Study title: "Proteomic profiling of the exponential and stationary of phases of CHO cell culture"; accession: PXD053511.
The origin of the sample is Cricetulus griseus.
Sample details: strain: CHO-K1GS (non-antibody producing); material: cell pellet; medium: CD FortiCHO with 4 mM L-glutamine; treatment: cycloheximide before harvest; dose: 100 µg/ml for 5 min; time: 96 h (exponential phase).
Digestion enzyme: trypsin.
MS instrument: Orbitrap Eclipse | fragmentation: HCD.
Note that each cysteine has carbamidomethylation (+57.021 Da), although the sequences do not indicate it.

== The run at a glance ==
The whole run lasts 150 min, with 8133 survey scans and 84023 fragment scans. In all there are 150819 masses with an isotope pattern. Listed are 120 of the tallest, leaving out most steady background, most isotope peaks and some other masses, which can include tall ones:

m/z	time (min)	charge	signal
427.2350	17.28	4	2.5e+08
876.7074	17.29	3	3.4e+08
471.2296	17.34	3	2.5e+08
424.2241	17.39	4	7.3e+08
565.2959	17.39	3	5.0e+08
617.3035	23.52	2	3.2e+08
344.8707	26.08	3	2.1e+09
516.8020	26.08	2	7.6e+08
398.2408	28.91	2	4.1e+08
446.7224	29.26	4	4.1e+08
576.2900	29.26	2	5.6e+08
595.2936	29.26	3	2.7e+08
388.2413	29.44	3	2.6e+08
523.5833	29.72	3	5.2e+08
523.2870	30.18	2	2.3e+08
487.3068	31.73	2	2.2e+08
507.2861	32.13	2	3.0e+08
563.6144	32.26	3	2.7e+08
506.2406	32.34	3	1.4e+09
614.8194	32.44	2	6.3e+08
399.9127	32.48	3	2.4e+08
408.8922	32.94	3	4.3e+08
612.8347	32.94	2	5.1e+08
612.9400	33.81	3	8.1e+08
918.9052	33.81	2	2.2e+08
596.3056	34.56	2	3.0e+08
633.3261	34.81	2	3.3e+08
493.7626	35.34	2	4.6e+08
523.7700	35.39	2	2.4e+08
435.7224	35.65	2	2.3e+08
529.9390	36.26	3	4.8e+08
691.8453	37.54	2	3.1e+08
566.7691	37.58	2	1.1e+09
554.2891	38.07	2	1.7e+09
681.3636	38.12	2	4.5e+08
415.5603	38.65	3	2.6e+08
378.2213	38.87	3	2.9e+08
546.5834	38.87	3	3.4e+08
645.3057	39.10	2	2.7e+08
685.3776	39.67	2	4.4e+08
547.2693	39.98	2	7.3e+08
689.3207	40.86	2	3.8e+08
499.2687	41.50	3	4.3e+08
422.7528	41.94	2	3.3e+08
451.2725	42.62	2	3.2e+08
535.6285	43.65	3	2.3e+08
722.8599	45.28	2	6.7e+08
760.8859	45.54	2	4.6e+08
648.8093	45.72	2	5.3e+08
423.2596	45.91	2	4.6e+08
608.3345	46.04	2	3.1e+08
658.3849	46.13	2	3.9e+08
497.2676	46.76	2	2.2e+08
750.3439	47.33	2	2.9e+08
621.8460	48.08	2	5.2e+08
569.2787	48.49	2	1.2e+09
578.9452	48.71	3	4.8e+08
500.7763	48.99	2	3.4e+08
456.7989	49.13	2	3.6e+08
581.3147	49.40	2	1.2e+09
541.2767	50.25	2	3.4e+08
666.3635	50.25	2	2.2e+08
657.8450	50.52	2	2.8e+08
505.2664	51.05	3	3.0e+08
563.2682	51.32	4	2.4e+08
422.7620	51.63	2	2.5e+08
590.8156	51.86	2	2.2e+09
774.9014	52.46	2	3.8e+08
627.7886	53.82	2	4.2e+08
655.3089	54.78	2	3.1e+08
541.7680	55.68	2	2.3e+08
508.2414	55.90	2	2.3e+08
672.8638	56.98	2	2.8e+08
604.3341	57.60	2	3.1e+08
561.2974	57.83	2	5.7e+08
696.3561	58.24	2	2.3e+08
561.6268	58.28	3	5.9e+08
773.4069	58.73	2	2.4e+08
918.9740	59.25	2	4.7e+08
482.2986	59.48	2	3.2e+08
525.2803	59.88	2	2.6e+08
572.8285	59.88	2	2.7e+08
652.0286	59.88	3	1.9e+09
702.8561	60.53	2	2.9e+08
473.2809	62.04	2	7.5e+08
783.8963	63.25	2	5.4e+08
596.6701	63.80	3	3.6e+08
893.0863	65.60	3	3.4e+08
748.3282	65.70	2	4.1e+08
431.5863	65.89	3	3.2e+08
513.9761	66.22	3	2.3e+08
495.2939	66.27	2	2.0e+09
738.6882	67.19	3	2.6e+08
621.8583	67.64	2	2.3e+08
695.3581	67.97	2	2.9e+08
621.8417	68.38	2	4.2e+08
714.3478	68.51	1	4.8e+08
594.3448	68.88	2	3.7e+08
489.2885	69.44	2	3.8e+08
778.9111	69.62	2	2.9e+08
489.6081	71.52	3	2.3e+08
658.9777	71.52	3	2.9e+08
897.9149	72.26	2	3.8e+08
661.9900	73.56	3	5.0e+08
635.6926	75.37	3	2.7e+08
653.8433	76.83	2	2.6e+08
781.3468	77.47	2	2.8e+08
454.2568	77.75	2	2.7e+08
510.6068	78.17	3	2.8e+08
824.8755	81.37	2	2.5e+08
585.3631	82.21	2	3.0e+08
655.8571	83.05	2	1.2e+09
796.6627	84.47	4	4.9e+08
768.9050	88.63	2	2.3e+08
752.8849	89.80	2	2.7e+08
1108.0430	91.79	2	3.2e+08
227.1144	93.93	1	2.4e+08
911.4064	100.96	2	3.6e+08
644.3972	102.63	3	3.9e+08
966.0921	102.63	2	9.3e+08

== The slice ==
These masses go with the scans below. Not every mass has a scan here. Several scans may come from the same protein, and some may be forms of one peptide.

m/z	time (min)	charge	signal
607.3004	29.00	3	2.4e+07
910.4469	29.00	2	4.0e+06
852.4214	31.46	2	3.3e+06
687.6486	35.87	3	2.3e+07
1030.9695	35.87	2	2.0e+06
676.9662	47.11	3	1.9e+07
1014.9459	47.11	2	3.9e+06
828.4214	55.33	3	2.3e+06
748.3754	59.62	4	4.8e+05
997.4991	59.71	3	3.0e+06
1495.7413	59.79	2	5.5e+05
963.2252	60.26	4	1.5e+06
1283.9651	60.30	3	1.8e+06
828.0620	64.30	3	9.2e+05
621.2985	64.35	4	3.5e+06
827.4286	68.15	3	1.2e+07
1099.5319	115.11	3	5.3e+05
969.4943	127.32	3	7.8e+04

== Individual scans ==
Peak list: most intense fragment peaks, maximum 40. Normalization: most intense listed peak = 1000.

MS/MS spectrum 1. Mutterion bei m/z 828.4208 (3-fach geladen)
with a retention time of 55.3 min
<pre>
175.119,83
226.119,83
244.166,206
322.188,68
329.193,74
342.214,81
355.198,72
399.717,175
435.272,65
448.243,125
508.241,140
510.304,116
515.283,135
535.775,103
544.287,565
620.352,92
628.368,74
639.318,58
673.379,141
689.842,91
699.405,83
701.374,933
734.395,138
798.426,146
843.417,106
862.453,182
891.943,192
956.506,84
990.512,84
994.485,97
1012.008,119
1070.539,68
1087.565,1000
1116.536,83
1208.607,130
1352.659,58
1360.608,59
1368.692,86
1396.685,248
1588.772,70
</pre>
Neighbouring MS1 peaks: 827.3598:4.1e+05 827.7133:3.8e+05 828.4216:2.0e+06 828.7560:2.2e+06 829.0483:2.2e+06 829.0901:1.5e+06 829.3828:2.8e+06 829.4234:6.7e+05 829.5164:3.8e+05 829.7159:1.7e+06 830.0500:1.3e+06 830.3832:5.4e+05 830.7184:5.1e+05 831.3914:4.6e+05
Likeliest peptide: TARPFGAPPPTDSTPQQNGQLFR 99%
Source protein: a variant or close relative of Drebrin (H671_3g8828, A0A061IAS8)
Interpreted peaks:
- 1087.565: y9+
- 701.374: b7+
- 544.287: y9++
- 1396.685: b14+
- 891.943: y16++
- 862.453: y7+
- 399.717: b8++
- 798.426: b8+
- 673.379: a7+
- 508.241: int(PPPTD)
- 734.395: y6+
- 1208.607: b12+
- 448.243: b9++
- 843.417: y15++
- 535.775: y9-NH3++
- 620.352: y5+
- 689.842: b14-H2O++
- 1368.692: a14+
- 990.512: y8+
- 226.119: int(PQ)
- 175.119: y1+
- 329.193: b3+
- 1588.772: y14+
- 322.188: y2+
- 1070.539: y9-NH3+
- 435.272: y3+
- 639.318: b13-H2O++
Likely interfering peptide: KAAAPAPEEEMDECEQALAAEPK/3 at m/z 829.05, with y2+ 244.166, b4+ 342.214, b6+ 510.304, y5+ 515.283, y6+ 628.368, y7+ 699.405, y9+ 956.506, b10+ 994.485, y10+ 1116.536, y12+ 1360.608

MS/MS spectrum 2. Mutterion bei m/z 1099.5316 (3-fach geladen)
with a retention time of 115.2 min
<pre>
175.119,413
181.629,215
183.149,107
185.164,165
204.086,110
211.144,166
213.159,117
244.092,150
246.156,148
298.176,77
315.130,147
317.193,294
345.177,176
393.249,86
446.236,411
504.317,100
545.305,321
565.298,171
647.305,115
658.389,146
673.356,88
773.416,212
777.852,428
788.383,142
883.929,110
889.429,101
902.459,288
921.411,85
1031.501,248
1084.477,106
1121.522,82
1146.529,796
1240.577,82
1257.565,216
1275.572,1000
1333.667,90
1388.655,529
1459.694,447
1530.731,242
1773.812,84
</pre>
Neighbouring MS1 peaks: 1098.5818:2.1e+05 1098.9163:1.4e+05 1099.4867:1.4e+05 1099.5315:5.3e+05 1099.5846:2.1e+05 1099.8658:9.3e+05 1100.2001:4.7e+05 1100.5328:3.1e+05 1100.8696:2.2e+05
Likeliest peptide: VIPISLFDDTSYTANEAALEDEEDIVEAAR 99%
Source protein: Eukaryotic translation initiation factor 2-alpha kinase 3 (Eif2ak3, A0A9J7GIN7)
Interpreted peaks:
- 1275.572: y11+
- 1146.529: y10+
- 1388.655: y12+
- 1459.694: y13+
- 175.119: y1+
- 446.236: y4+
- 545.305: y5+
- 317.193: y3+
- 902.459: y8+
- 1031.501: y9+
- 1530.731: y14+
- 1257.565: y11-H2O+
- 773.416: y7+
- 211.144: int(IP)
- 185.164: a2+
- 244.092: int(NE)
- 246.156: y2+
- 315.130: int(ANE)
- 658.389: y6+
- 213.159: b2+
- 183.149: int(IP-CO)
- 1333.667: b12-H2O+
- 673.356: int(PISLFD)
- 1773.812: y16+
- 298.176: int(PIS)

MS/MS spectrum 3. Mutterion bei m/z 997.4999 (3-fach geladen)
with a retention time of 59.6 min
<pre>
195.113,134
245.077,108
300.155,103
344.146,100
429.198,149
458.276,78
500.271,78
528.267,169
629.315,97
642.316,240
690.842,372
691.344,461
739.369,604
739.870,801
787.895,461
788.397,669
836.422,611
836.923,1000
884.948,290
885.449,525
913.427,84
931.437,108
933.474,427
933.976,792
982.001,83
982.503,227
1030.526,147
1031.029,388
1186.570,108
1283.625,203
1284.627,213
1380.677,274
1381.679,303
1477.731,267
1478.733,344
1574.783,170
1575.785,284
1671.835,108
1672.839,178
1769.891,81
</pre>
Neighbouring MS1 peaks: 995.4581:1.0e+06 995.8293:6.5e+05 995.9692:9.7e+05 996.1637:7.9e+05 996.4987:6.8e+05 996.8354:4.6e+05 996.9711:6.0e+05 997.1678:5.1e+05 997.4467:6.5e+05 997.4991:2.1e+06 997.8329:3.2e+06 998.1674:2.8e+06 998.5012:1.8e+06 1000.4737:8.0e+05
Likeliest peptide: ALDEVTSSQPPPPPPPPPPAQEAPESTTR 99%
Source protein: Drebrin (H671_3g8828, A0A061IAS8)
Interpreted peaks:
- 836.923: y16++ iso1
- 739.870: y14++ iso1
- 933.976: y18++ iso1
- 788.397: y15++ iso1
- 836.422: y16++
- 739.369: y14++
- 885.449: y17++ iso1
- 787.895: y15++
- 691.344: y13++ iso1
- 933.474: y18++
- 690.842: y13++
- 1478.733: y14+ iso1
- 1381.679: y13+ iso1
- 884.948: y17++
- 1575.785: y15+ iso1
- 1380.677: y13+
- 1477.731: y14+
- 642.316: y12++
- 1284.627: y12+ iso1
- 1283.625: y12+
- 1672.839: y16+ iso1
- 1574.783: y15+
- 528.267: b5+
- 429.198: b4+
- 1030.526: y20++
- 195.113: int(PP)
- 245.077: int(DE)
- 1671.835: y16+
- 1186.570: y11+
- 931.437: b9+
- 300.155: b3+
- 344.146: int(DEV)
- 629.315: b6+
- 913.427: b9-H2O+
- 982.001: y19++
- 500.271: a5+

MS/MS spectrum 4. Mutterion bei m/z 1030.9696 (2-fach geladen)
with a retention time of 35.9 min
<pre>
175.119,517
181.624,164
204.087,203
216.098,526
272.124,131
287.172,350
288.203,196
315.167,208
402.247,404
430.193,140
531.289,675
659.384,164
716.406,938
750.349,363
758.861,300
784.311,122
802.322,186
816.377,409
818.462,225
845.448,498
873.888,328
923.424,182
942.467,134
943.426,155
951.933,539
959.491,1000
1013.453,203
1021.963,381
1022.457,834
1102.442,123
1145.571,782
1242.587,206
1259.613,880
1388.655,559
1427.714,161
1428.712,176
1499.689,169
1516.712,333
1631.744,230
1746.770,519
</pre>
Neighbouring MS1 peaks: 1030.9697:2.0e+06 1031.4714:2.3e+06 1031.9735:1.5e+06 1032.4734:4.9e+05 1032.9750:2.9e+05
Likeliest peptide: SAGVDDQENWNEGKENIR 99%
Source protein: Cytosol aminopeptidase (Lap3, A0A098KXE1)
Interpreted peaks:
- 959.491: y8+
- 716.406: y6+
- 1259.613: y10+
- 1022.457: prec-NH3++
- 1145.571: y9+
- 531.289: y4+
- 1388.655: y11+
- 951.933: y16++
- 216.098: b3+
- 1746.770: y14+
- 175.119: y1+
- 845.448: y7+
- 816.377: y13++
- 402.247: y3+
- 1021.963: prec-H2O++
- 750.349: y12-NH3++
- 287.172: a4+
- 1516.712: y12+
- 873.888: y14++
- 758.861: y12++
- 1631.744: y13+
- 315.167: b4+
- 1242.587: y10-NH3+
- 288.203: y2+
- 802.322: b8+
- 923.424: y15++
- 1499.689: y12-NH3+
- 659.384: y5+
- 943.426: y16-NH3++
- 430.193: b5+
- 942.467: y8-NH3+
- 272.124: int(GVD)
- 1102.442: b10+
- 784.311: b8-H2O+

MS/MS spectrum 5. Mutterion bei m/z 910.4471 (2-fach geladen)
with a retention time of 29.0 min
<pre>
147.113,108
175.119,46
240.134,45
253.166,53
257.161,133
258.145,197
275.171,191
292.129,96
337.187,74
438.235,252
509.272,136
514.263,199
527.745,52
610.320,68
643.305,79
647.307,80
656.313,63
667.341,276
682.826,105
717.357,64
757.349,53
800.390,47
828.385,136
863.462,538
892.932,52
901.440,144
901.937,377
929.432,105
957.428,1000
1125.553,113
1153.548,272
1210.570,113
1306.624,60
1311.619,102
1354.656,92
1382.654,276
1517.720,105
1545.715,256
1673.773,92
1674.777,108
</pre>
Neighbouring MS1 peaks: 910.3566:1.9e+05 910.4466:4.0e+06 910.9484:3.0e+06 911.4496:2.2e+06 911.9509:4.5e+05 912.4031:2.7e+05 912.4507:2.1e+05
Likeliest peptide: LREDENAEPVGTAYQK 99%
Source protein: Drebrin (H671_3g8828, A0A061IAS8)
Interpreted peaks:
- 957.428: b8+
- 863.462: y8+
- 901.937: prec-NH3++
- 667.341: y6+
- 1382.654: b13+
- 1153.548: b10+
- 1545.715: b14+
- 438.235: y3+
- 514.263: b4+
- 258.145: y2-NH3+
- 275.171: y2+
- 901.440: prec-H2O++
- 828.385: b7+
- 509.272: y4+
- 257.161: y2-H2O+
- 1125.553: a10+
- 1210.570: b11+
- 147.113: y1+
- 1674.777: b15+ iso1
- 682.826: b13-H2O++
- 929.432: a8+
- 1517.720: a14+
- 1311.619: b12+
- 292.129: int(YQ)
- 1354.656: a13+
- 1673.773: b15+
- 647.307: b12-H2O++
- 643.305: b5+
- 610.320: y5+
- 656.313: b12++
- 1306.624: y12+
- 757.349: b6+
- 253.166: b2-NH3+
- 527.745: b9++
- 800.390: a7+

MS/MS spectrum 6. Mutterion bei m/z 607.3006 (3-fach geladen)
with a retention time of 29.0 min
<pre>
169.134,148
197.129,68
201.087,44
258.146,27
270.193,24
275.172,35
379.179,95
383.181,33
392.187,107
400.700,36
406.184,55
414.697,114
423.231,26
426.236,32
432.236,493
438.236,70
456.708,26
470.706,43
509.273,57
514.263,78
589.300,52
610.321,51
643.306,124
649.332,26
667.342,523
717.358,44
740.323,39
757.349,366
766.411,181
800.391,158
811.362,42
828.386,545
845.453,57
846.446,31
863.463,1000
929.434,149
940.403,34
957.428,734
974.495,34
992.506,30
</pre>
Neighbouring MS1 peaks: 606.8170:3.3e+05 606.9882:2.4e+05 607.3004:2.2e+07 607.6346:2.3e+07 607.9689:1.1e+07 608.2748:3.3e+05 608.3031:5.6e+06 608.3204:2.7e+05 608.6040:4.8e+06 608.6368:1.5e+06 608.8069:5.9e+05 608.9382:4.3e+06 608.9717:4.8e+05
Same neutral mass as scan 5, in a different charge state and at about the same time. Shared peaks include that scan's b7+, b8+, y2+, y3+, y4+, y5+, y6+ and y8+.
Likeliest peptide: LREDENAEPVGTAYQK 99%
Source protein: Drebrin (H671_3g8828, A0A061IAS8)
Interpreted peaks:
- 863.463: y8+
- 957.428: b8+
- 828.386: b7+
- 667.342: y6+
- 432.236: y8++
- 757.349: b6+
- 766.411: y7+
- 800.391: a7+
- 929.434: a8+
- 169.134: int(PV-CO)
- 643.306: b5+
- 414.697: b7++
- 379.179: b6++
- 514.263: b4+
- 438.236: y3+
- 197.129: int(PV)
- 845.453: y8-H2O+
- 509.273: y4+
- 406.184: b7-NH3++
- 589.300: y11++
- 610.321: y5+
- 201.087: int(AE)
- 470.706: b8-NH3++
- 811.362: b7-NH3+
- 740.323: b6-NH3+
- 275.172: y2+
- 974.495: y9-H2O+
- 940.403: b8-NH3+
- 426.236: int(PVGTA)
- 992.506: y9+
- 258.146: y2-NH3+
- 649.332: y6-H2O+
- 423.231: y8-H2O++
- 270.193: b2+

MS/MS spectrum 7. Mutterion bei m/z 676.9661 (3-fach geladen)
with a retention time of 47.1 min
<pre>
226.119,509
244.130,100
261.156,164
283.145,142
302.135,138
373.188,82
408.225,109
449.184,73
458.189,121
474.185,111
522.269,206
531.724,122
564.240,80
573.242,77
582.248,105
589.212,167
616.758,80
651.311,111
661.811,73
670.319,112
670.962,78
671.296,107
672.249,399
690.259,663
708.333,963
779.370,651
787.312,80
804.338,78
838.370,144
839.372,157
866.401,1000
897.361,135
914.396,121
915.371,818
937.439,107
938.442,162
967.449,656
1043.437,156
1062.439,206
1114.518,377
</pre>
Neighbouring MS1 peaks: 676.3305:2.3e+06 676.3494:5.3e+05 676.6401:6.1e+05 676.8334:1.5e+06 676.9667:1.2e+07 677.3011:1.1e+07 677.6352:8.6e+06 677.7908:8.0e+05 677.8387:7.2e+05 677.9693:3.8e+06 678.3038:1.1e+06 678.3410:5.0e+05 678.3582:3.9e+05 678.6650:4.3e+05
Likeliest peptide: DKDDDTPQFTSAGENFNK 99%
Source protein: Cytosol aminopeptidase (Lap3, A0A098KXE1)
Interpreted peaks:
- 866.401: y8+
- 708.333: y6+
- 915.371: b8+
- 690.259: b6+
- 967.449: y9+
- 779.370: y7+
- 226.119: b2-H2O+
- 672.249: b6-H2O+
- 1114.518: y10+
- 1062.439: b9+
- 522.269: y4+
- 589.212: b5+
- 261.156: y2+
- 897.361: b8-H2O+
- 531.724: b9++
- 458.189: b8++
- 670.319: y12++
- 651.311: y5+
- 474.185: b4+
- 408.225: y3+
- 671.296: prec-NH3+++
- 582.248: b10++
- 244.130: b2+
- 373.188: int(PQF)
- 787.312: b7+
- 616.758: b11-H2O++
- 670.962: prec-H2O+++
- 573.242: b10-H2O++
- 449.184: b8-H2O++
- 661.811: y12-NH3++

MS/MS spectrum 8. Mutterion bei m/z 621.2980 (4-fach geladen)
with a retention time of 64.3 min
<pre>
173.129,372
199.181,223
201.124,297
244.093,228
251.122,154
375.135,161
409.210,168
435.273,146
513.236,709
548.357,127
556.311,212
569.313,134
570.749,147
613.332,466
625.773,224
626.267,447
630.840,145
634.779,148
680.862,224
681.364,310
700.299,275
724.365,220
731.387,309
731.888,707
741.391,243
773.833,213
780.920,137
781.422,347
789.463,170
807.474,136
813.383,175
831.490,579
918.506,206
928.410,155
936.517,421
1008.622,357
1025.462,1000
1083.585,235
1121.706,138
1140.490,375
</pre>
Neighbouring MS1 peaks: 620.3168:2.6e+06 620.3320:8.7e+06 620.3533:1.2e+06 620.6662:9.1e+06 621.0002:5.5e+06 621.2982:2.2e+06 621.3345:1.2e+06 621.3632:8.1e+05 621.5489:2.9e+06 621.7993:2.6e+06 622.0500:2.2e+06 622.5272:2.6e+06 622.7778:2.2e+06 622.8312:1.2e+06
Likeliest peptide: ILAHLTGTEFMQDPDEDYMKK 99%
Source protein: Drebrin (H671_3g8828, A0A061IAS8)
Interpreted peaks:
- 1025.462: y8+
- 513.236: y8++
- 626.267: y10-NH3++
- 936.517: b9+
- 1140.490: y9+
- 700.299: y11++
- 1083.585: b10+
- 244.093: int(QD)
- 625.773: y10-H2O++
- 199.181: a2+
- 773.833: y12++
- 918.506: b9-H2O+
- 813.383: y6+
- 789.463: b8-H2O+
- 375.135: int(MQD)
- 928.410: y7+
- 634.779: y10++
- 570.749: y9++
- 435.273: b4+
- 807.474: b8+
- 569.313: y4+
- 548.357: b5+
Likely interfering peptide: TVLQRPLSLIQGPPGTGK/3 at m/z 621.37, with b2+ 201.124, y6+ 556.311, y7+ 613.332, y8+ 741.391, b9+ 1008.622, b10+ 1121.706

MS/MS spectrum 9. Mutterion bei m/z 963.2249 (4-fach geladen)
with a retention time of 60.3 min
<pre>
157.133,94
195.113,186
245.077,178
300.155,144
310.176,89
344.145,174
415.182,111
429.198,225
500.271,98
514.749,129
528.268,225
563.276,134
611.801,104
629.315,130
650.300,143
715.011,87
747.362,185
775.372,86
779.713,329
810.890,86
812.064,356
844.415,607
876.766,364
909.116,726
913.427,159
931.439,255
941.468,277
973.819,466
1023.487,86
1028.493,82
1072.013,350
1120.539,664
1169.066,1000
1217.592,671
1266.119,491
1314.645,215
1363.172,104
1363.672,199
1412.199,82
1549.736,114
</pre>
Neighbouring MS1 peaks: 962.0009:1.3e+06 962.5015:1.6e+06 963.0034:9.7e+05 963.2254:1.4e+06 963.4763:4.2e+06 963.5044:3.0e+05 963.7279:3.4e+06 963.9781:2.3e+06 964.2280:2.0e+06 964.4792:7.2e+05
Against scan 3, the neutral mass is about 859.39 Da heavier. The peaks in common include that scan's b3+, b4+, b5+, b6+ and b9+. Shifted by that mass, divided by the ion's charge: that scan's y12++ to 1072.013 (y20++ here), y13++ to 1120.539 (y21++ here), y14++ to 1169.066 (y22++ here), y15++ to 1217.592 (y23++ here), y16++ to 1266.119 (y24++ here).
Likeliest peptide: ALDEVTSSQPPPPPPPPPPAQEAPESTTRLDGEETSK 90%
Source protein: Drebrin (H671_3g8828, A0A061IAS8)
Interpreted peaks:
- 1169.066: y22++
- 909.116: y26+++
- 1217.592: y23++
- 1120.539: y21++
- 844.415: y24+++
- 1266.119: y24++
- 973.819: y28+++
- 876.766: y25+++
- 812.064: y23+++
- 1072.013: y20++
- 779.713: y22+++
- 941.468: y27+++
- 931.439: b9+
- 528.268: b5+
- 429.198: b4+
- 1314.645: y25++
- 1363.672: y26++ iso1
- 195.113: int(PP)
- 747.362: y21+++
- 245.077: int(DE)
- 344.145: int(DEV)
- 913.427: b9-H2O+
- 300.155: b3+
- 650.300: y6+
- 629.315: b6+
- 1549.736: y14+
- 415.182: int(PEST)
- 1363.172: y26++
- 500.271: a5+
- 157.133: a2+
- 715.011: y20+++
- 775.372: y14++
- 810.890: y15++
- 1023.487: y19++
- 1028.493: b10+

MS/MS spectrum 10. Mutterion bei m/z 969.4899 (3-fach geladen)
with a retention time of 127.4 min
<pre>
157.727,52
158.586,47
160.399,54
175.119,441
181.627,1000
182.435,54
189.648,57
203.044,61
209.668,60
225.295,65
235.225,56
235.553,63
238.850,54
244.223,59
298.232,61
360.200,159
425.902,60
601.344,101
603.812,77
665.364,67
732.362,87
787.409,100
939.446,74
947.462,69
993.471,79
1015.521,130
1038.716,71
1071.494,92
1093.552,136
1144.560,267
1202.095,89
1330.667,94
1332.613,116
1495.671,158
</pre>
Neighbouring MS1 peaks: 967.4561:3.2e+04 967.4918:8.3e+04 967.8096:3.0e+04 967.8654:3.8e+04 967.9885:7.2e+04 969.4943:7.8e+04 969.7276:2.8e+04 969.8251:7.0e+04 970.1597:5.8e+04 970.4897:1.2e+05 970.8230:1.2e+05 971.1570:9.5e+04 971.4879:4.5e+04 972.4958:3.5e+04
Likeliest peptide: VAEFFQGVDVIVNASSVEDIDAGAIGQR 90%
Source protein: Drebrin (H671_3g8828, A0A061IAS8)
Interpreted peaks:
- 175.119: y1+
- 1144.560: y11+
- 360.200: y3+
- 1015.521: y10+
- 601.344: y6+
- 787.409: y8+
- 1330.667: y13+
- 993.471: b9+

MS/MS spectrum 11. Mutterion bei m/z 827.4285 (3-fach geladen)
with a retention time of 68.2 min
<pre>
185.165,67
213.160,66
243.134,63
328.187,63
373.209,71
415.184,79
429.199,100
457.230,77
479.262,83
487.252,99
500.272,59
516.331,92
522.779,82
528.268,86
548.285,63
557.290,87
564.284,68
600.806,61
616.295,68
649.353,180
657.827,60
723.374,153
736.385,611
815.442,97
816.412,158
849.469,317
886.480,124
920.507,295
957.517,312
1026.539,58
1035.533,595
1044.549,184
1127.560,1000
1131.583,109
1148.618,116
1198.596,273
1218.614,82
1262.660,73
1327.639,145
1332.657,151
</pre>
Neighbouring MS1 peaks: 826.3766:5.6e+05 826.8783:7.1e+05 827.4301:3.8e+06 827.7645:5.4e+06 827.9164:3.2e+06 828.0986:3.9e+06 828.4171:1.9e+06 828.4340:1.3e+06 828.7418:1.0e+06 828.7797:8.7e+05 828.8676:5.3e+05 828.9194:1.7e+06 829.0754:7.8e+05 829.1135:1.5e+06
Likeliest peptide: VLFRPSDAASSSNLDALSSNTSLK 99%
Source protein: Protein DDX26B-like protein (H671_xg20257, A0A061HYH5)
Interpreted peaks:
- 736.385: y7+
- 1035.533: y10+
- 849.469: y8+
- 957.517: b9+
- 920.507: y9+
- 1044.549: b10+
- 649.353: y6+
- 816.412: b16++
- 723.374: b14++
- 1332.657: b13+
- 886.480: b8+
- 1148.618: y11+
- 1131.583: b11+
- 815.442: b7+
- 516.331: b4+
- 557.290: b11-H2O++
- 479.262: b9++
- 522.779: b10++
- 1218.614: b12+
- 1262.660: y12+
- 185.165: a2+
- 213.160: b2+
- 600.806: b12-H2O++
- 657.827: b13-H2O++
- 1026.539: b10-H2O+
Likely interfering peptide: VDIEAPDVSIEGPEGK/2 at m/z 827.91, with b3+ 328.187, b4+ 457.230, y5+ 487.252, b5+ 528.268, y6+ 616.295, y11+ 1127.560, y12+ 1198.596, y13+ 1327.639

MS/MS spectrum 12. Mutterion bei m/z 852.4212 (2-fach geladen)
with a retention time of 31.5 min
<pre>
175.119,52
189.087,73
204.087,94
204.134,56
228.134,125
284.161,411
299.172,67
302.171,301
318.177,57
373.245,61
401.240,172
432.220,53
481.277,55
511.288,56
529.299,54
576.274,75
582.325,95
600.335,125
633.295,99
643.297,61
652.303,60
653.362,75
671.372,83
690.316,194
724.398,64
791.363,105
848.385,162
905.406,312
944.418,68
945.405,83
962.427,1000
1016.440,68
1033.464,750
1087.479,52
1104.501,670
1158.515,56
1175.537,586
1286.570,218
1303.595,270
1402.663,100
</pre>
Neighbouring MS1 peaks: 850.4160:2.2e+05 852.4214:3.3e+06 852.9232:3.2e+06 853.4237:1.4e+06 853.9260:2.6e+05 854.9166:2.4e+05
Likeliest peptide: TSIVQAAAGGGTGGGSNNGK 99%
Source protein: Drebrin (H671_3g8828, A0A061IAS8)
Interpreted peaks:
- 962.427: y12+
- 1033.464: y13+
- 1104.501: y14+
- 1175.537: y15+
- 284.161: b3-H2O+
- 905.406: y11+
- 302.171: b3+
- 1303.595: y16+
- 1286.570: y16-NH3+
- 690.316: y8+
- 401.240: b4+
- 848.385: y10+
- 228.134: int(VQ)
- 600.335: b6+
- 791.363: y9+
- 1402.663: y17+
- 633.295: y7+
- 582.325: b6-H2O+
- 945.405: y12-NH3+
- 671.372: b7+
- 653.362: b7-H2O+
- 576.274: y6+
- 189.087: b2+
- 1016.440: y13-NH3+
- 944.418: y12-H2O+
- 299.172: int(VQA)
- 724.398: b8-H2O+
- 643.297: y16-H2O++
- 373.245: a4+
- 652.303: y16++
- 318.177: y3+
- 204.134: y2+
- 511.288: b5-H2O+
- 1158.515: y15-NH3+
- 529.299: b5+
- 432.220: y4+
- 1087.479: y14-NH3+

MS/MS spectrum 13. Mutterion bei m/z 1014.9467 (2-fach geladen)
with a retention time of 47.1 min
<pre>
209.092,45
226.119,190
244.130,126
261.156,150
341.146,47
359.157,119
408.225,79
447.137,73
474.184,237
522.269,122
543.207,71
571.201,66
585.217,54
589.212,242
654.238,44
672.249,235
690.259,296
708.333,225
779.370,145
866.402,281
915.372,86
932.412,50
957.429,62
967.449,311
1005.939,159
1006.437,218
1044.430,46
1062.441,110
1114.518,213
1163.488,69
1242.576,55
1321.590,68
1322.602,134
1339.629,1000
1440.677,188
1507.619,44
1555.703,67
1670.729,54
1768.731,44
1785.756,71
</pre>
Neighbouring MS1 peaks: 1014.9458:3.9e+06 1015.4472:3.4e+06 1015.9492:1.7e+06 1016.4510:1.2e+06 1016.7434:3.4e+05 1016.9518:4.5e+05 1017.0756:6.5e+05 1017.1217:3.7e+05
The same neutral mass as scan 7, at another charge and at about the same time. Shared peaks include scan 7's y2+, y3+, y4+, y6+, y7+, y8+, y9+ and y10+.
Likeliest peptide: DKDDDTPQFTSAGENFNK 99%
Source protein: Cytosol aminopeptidase (Lap3, A0A098KXE1)
Interpreted peaks:
- 1339.629: y12+
- 967.449: y9+
- 690.259: b6+
- 866.402: y8+
- 589.212: b5+
- 474.184: b4+
- 672.249: b6-H2O+
- 708.333: y6+
- 1006.437: prec-NH3++
- 1114.518: y10+
- 226.119: b2-H2O+
- 1440.677: y13+
- 1005.939: prec-H2O++
- 261.156: y2+
- 779.370: y7+
- 1322.602: y12-NH3+
- 244.130: b2+
- 522.269: y4+
- 359.157: b3+
- 1062.441: b9+
- 915.372: b8+
- 408.225: y3+
- 447.137: int(DDDT)
- 1785.756: y16+
- 1163.488: b10+
- 1555.703: y14+
- 571.201: b5-H2O+
- 957.429: y17++
- 1242.576: y11+
- 1670.729: y15+
- 341.146: b3-H2O+
- 1044.430: b9-H2O+
- 1507.619: b14+
- 1768.731: b16+

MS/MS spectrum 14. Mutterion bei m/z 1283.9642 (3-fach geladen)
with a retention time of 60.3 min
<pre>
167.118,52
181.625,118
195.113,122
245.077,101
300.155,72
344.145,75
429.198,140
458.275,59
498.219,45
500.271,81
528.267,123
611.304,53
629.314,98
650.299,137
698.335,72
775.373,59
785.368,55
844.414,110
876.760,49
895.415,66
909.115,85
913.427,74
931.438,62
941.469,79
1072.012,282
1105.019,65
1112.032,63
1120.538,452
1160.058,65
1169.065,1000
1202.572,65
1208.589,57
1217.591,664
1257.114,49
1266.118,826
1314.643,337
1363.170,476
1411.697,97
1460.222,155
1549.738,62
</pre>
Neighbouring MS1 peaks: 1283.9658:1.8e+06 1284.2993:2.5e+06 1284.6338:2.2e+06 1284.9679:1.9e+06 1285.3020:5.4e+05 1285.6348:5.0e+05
The same neutral mass as scan 9, in a different charge state and at about the same time. The peaks in common include scan 9's y14++, y20++, y21++, y22++, y23++, y24++, y25++ and y26++.
Likeliest peptide: ALDEVTSSQPPPPPPPPPPAQEAPESTTRLDGEETSK 90%
Source protein: Drebrin (H671_3g8828, A0A061IAS8)
Interpreted peaks:
- 1169.065: y22++
- 1266.118: y24++
- 1217.591: y23++
- 1363.170: y26++
- 1120.538: y21++
- 1314.643: y25++
- 1072.012: y20++
- 1460.222: y28++
- 429.198: b4+
- 650.299: y6+
- 528.267: b5+
- 195.113: int(PP)
- 245.077: int(DE)
- 629.314: b6+
- 1411.697: y27++
- 500.271: a5+
- 344.145: int(DEV)
- 913.427: b9-H2O+
- 698.335: b7-H2O+
- 300.155: b3+
- 1160.058: y22-H2O++
- 1112.032: y21-NH3++
- 931.438: b9+
- 1549.738: y14+
- 775.373: y14++
- 1208.589: y23-H2O++
- 785.368: b8-H2O+
- 611.304: b6-H2O+
- 167.118: b2-H2O+
- 1257.114: y24-H2O++

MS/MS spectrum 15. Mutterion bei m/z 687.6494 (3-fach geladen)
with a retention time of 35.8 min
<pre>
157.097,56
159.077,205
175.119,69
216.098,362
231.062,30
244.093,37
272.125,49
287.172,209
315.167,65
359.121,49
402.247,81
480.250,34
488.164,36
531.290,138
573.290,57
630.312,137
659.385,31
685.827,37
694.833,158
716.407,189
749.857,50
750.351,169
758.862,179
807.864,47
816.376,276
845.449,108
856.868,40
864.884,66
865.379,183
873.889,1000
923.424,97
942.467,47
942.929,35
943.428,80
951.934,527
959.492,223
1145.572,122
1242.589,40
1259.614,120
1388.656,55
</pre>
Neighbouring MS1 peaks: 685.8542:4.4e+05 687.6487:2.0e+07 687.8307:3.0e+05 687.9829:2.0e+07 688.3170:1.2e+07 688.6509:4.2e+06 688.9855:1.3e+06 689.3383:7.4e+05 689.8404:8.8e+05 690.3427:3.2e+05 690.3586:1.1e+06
Same neutral mass as scan 4, in a different charge state and at about the same time. Recurring here: that scan's y9+, y10+, y11+, y12++, y13++, y14++, y15++ and y16++.
Likeliest peptide: SAGVDDQENWNEGKENIR 99%
Source protein: Cytosol aminopeptidase (Lap3, A0A098KXE1)
Interpreted peaks:
- 873.889: y14++
- 951.934: y16++
- 216.098: b3+
- 816.376: y13++
- 959.492: y8+
- 287.172: a4+
- 159.077: b2+
- 716.407: y6+
- 865.379: y14-NH3++
- 758.862: y12++
- 750.351: y12-NH3++
- 694.833: y11++
- 531.290: y4+
- 630.312: y10++
- 1145.572: y9+
- 1259.614: y10+
- 845.449: y7+
- 923.424: y15++
- 402.247: y3+
- 943.428: y16-NH3++
- 175.119: y1+
- 864.884: y14-H2O++
- 315.167: b4+
- 573.290: y9++
- 157.097: int(GV)
- 1388.656: y11+
- 749.857: y12-H2O++
- 272.125: int(GVD)
- 359.121: int(DDQ)
- 942.467: y8-NH3+
- 807.864: y13-NH3++
- 1242.589: y10-NH3+
- 244.093: int(DQ)
- 685.827: y11-H2O++
- 488.164: int(DDQE)
- 942.929: y16-H2O++
- 480.250: y8++
- 659.385: y5+
- 231.062: int(DD)

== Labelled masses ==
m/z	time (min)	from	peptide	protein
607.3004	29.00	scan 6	LREDENAEPVGTAYQK	Drebrin (A0A061IAS8)
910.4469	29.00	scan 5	LREDENAEPVGTAYQK	Drebrin (A0A061IAS8)
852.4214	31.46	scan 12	TSIVQAAAGGGTGGGSNNGK	Drebrin (A0A061IAS8)
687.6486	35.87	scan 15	SAGVDDQENWNEGKENIR	Lap3
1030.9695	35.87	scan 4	SAGVDDQENWNEGKENIR	Lap3
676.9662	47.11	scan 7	DKDDDTPQFTSAGENFNK	Lap3
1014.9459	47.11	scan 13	DKDDDTPQFTSAGENFNK	Lap3
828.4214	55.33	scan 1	TARPFGAPPPTDSTPQQNGQLFR	a variant or close relative of Drebrin (A0A061IAS8)
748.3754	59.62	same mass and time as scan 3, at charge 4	ALDEVTSSQPPPPPPPPPPAQEAPESTTR	Drebrin (A0A061IAS8)
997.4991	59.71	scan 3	ALDEVTSSQPPPPPPPPPPAQEAPESTTR	Drebrin (A0A061IAS8)
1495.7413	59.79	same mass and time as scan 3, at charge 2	ALDEVTSSQPPPPPPPPPPAQEAPESTTR	Drebrin (A0A061IAS8)
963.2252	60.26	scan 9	ALDEVTSSQPPPPPPPPPPAQEAPESTTRLDGEETSK	Drebrin (A0A061IAS8)
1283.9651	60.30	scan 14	ALDEVTSSQPPPPPPPPPPAQEAPESTTRLDGEETSK	Drebrin (A0A061IAS8)
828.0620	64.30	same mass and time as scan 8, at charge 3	ILAHLTGTEFMQDPDEDYMKK	Drebrin (A0A061IAS8)
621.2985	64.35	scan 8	ILAHLTGTEFMQDPDEDYMKK	Drebrin (A0A061IAS8)
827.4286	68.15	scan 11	VLFRPSDAASSSNLDALSSNTSLK	Protein DDX26B-like protein (A0A061HYH5)
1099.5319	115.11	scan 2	VIPISLFDDTSYTANEAALEDEEDIVEAAR	Eif2ak3
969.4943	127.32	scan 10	VAEFFQGVDVIVNASSVEDIDAGAIGQR	Drebrin (A0A061IAS8)

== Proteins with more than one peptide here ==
- Scans 1, 3, 5, 6, 8, 9, 10, 12 and 14: 7 peptides of Drebrin (H671_3g8828, A0A061IAS8) or of its close relatives.
- Scans 4, 7, 13 and 15: 2 peptides of Cytosol aminopeptidase (Lap3, A0A098KXE1). These scans cover residues 44-61 and 105-122 of its 519 residues.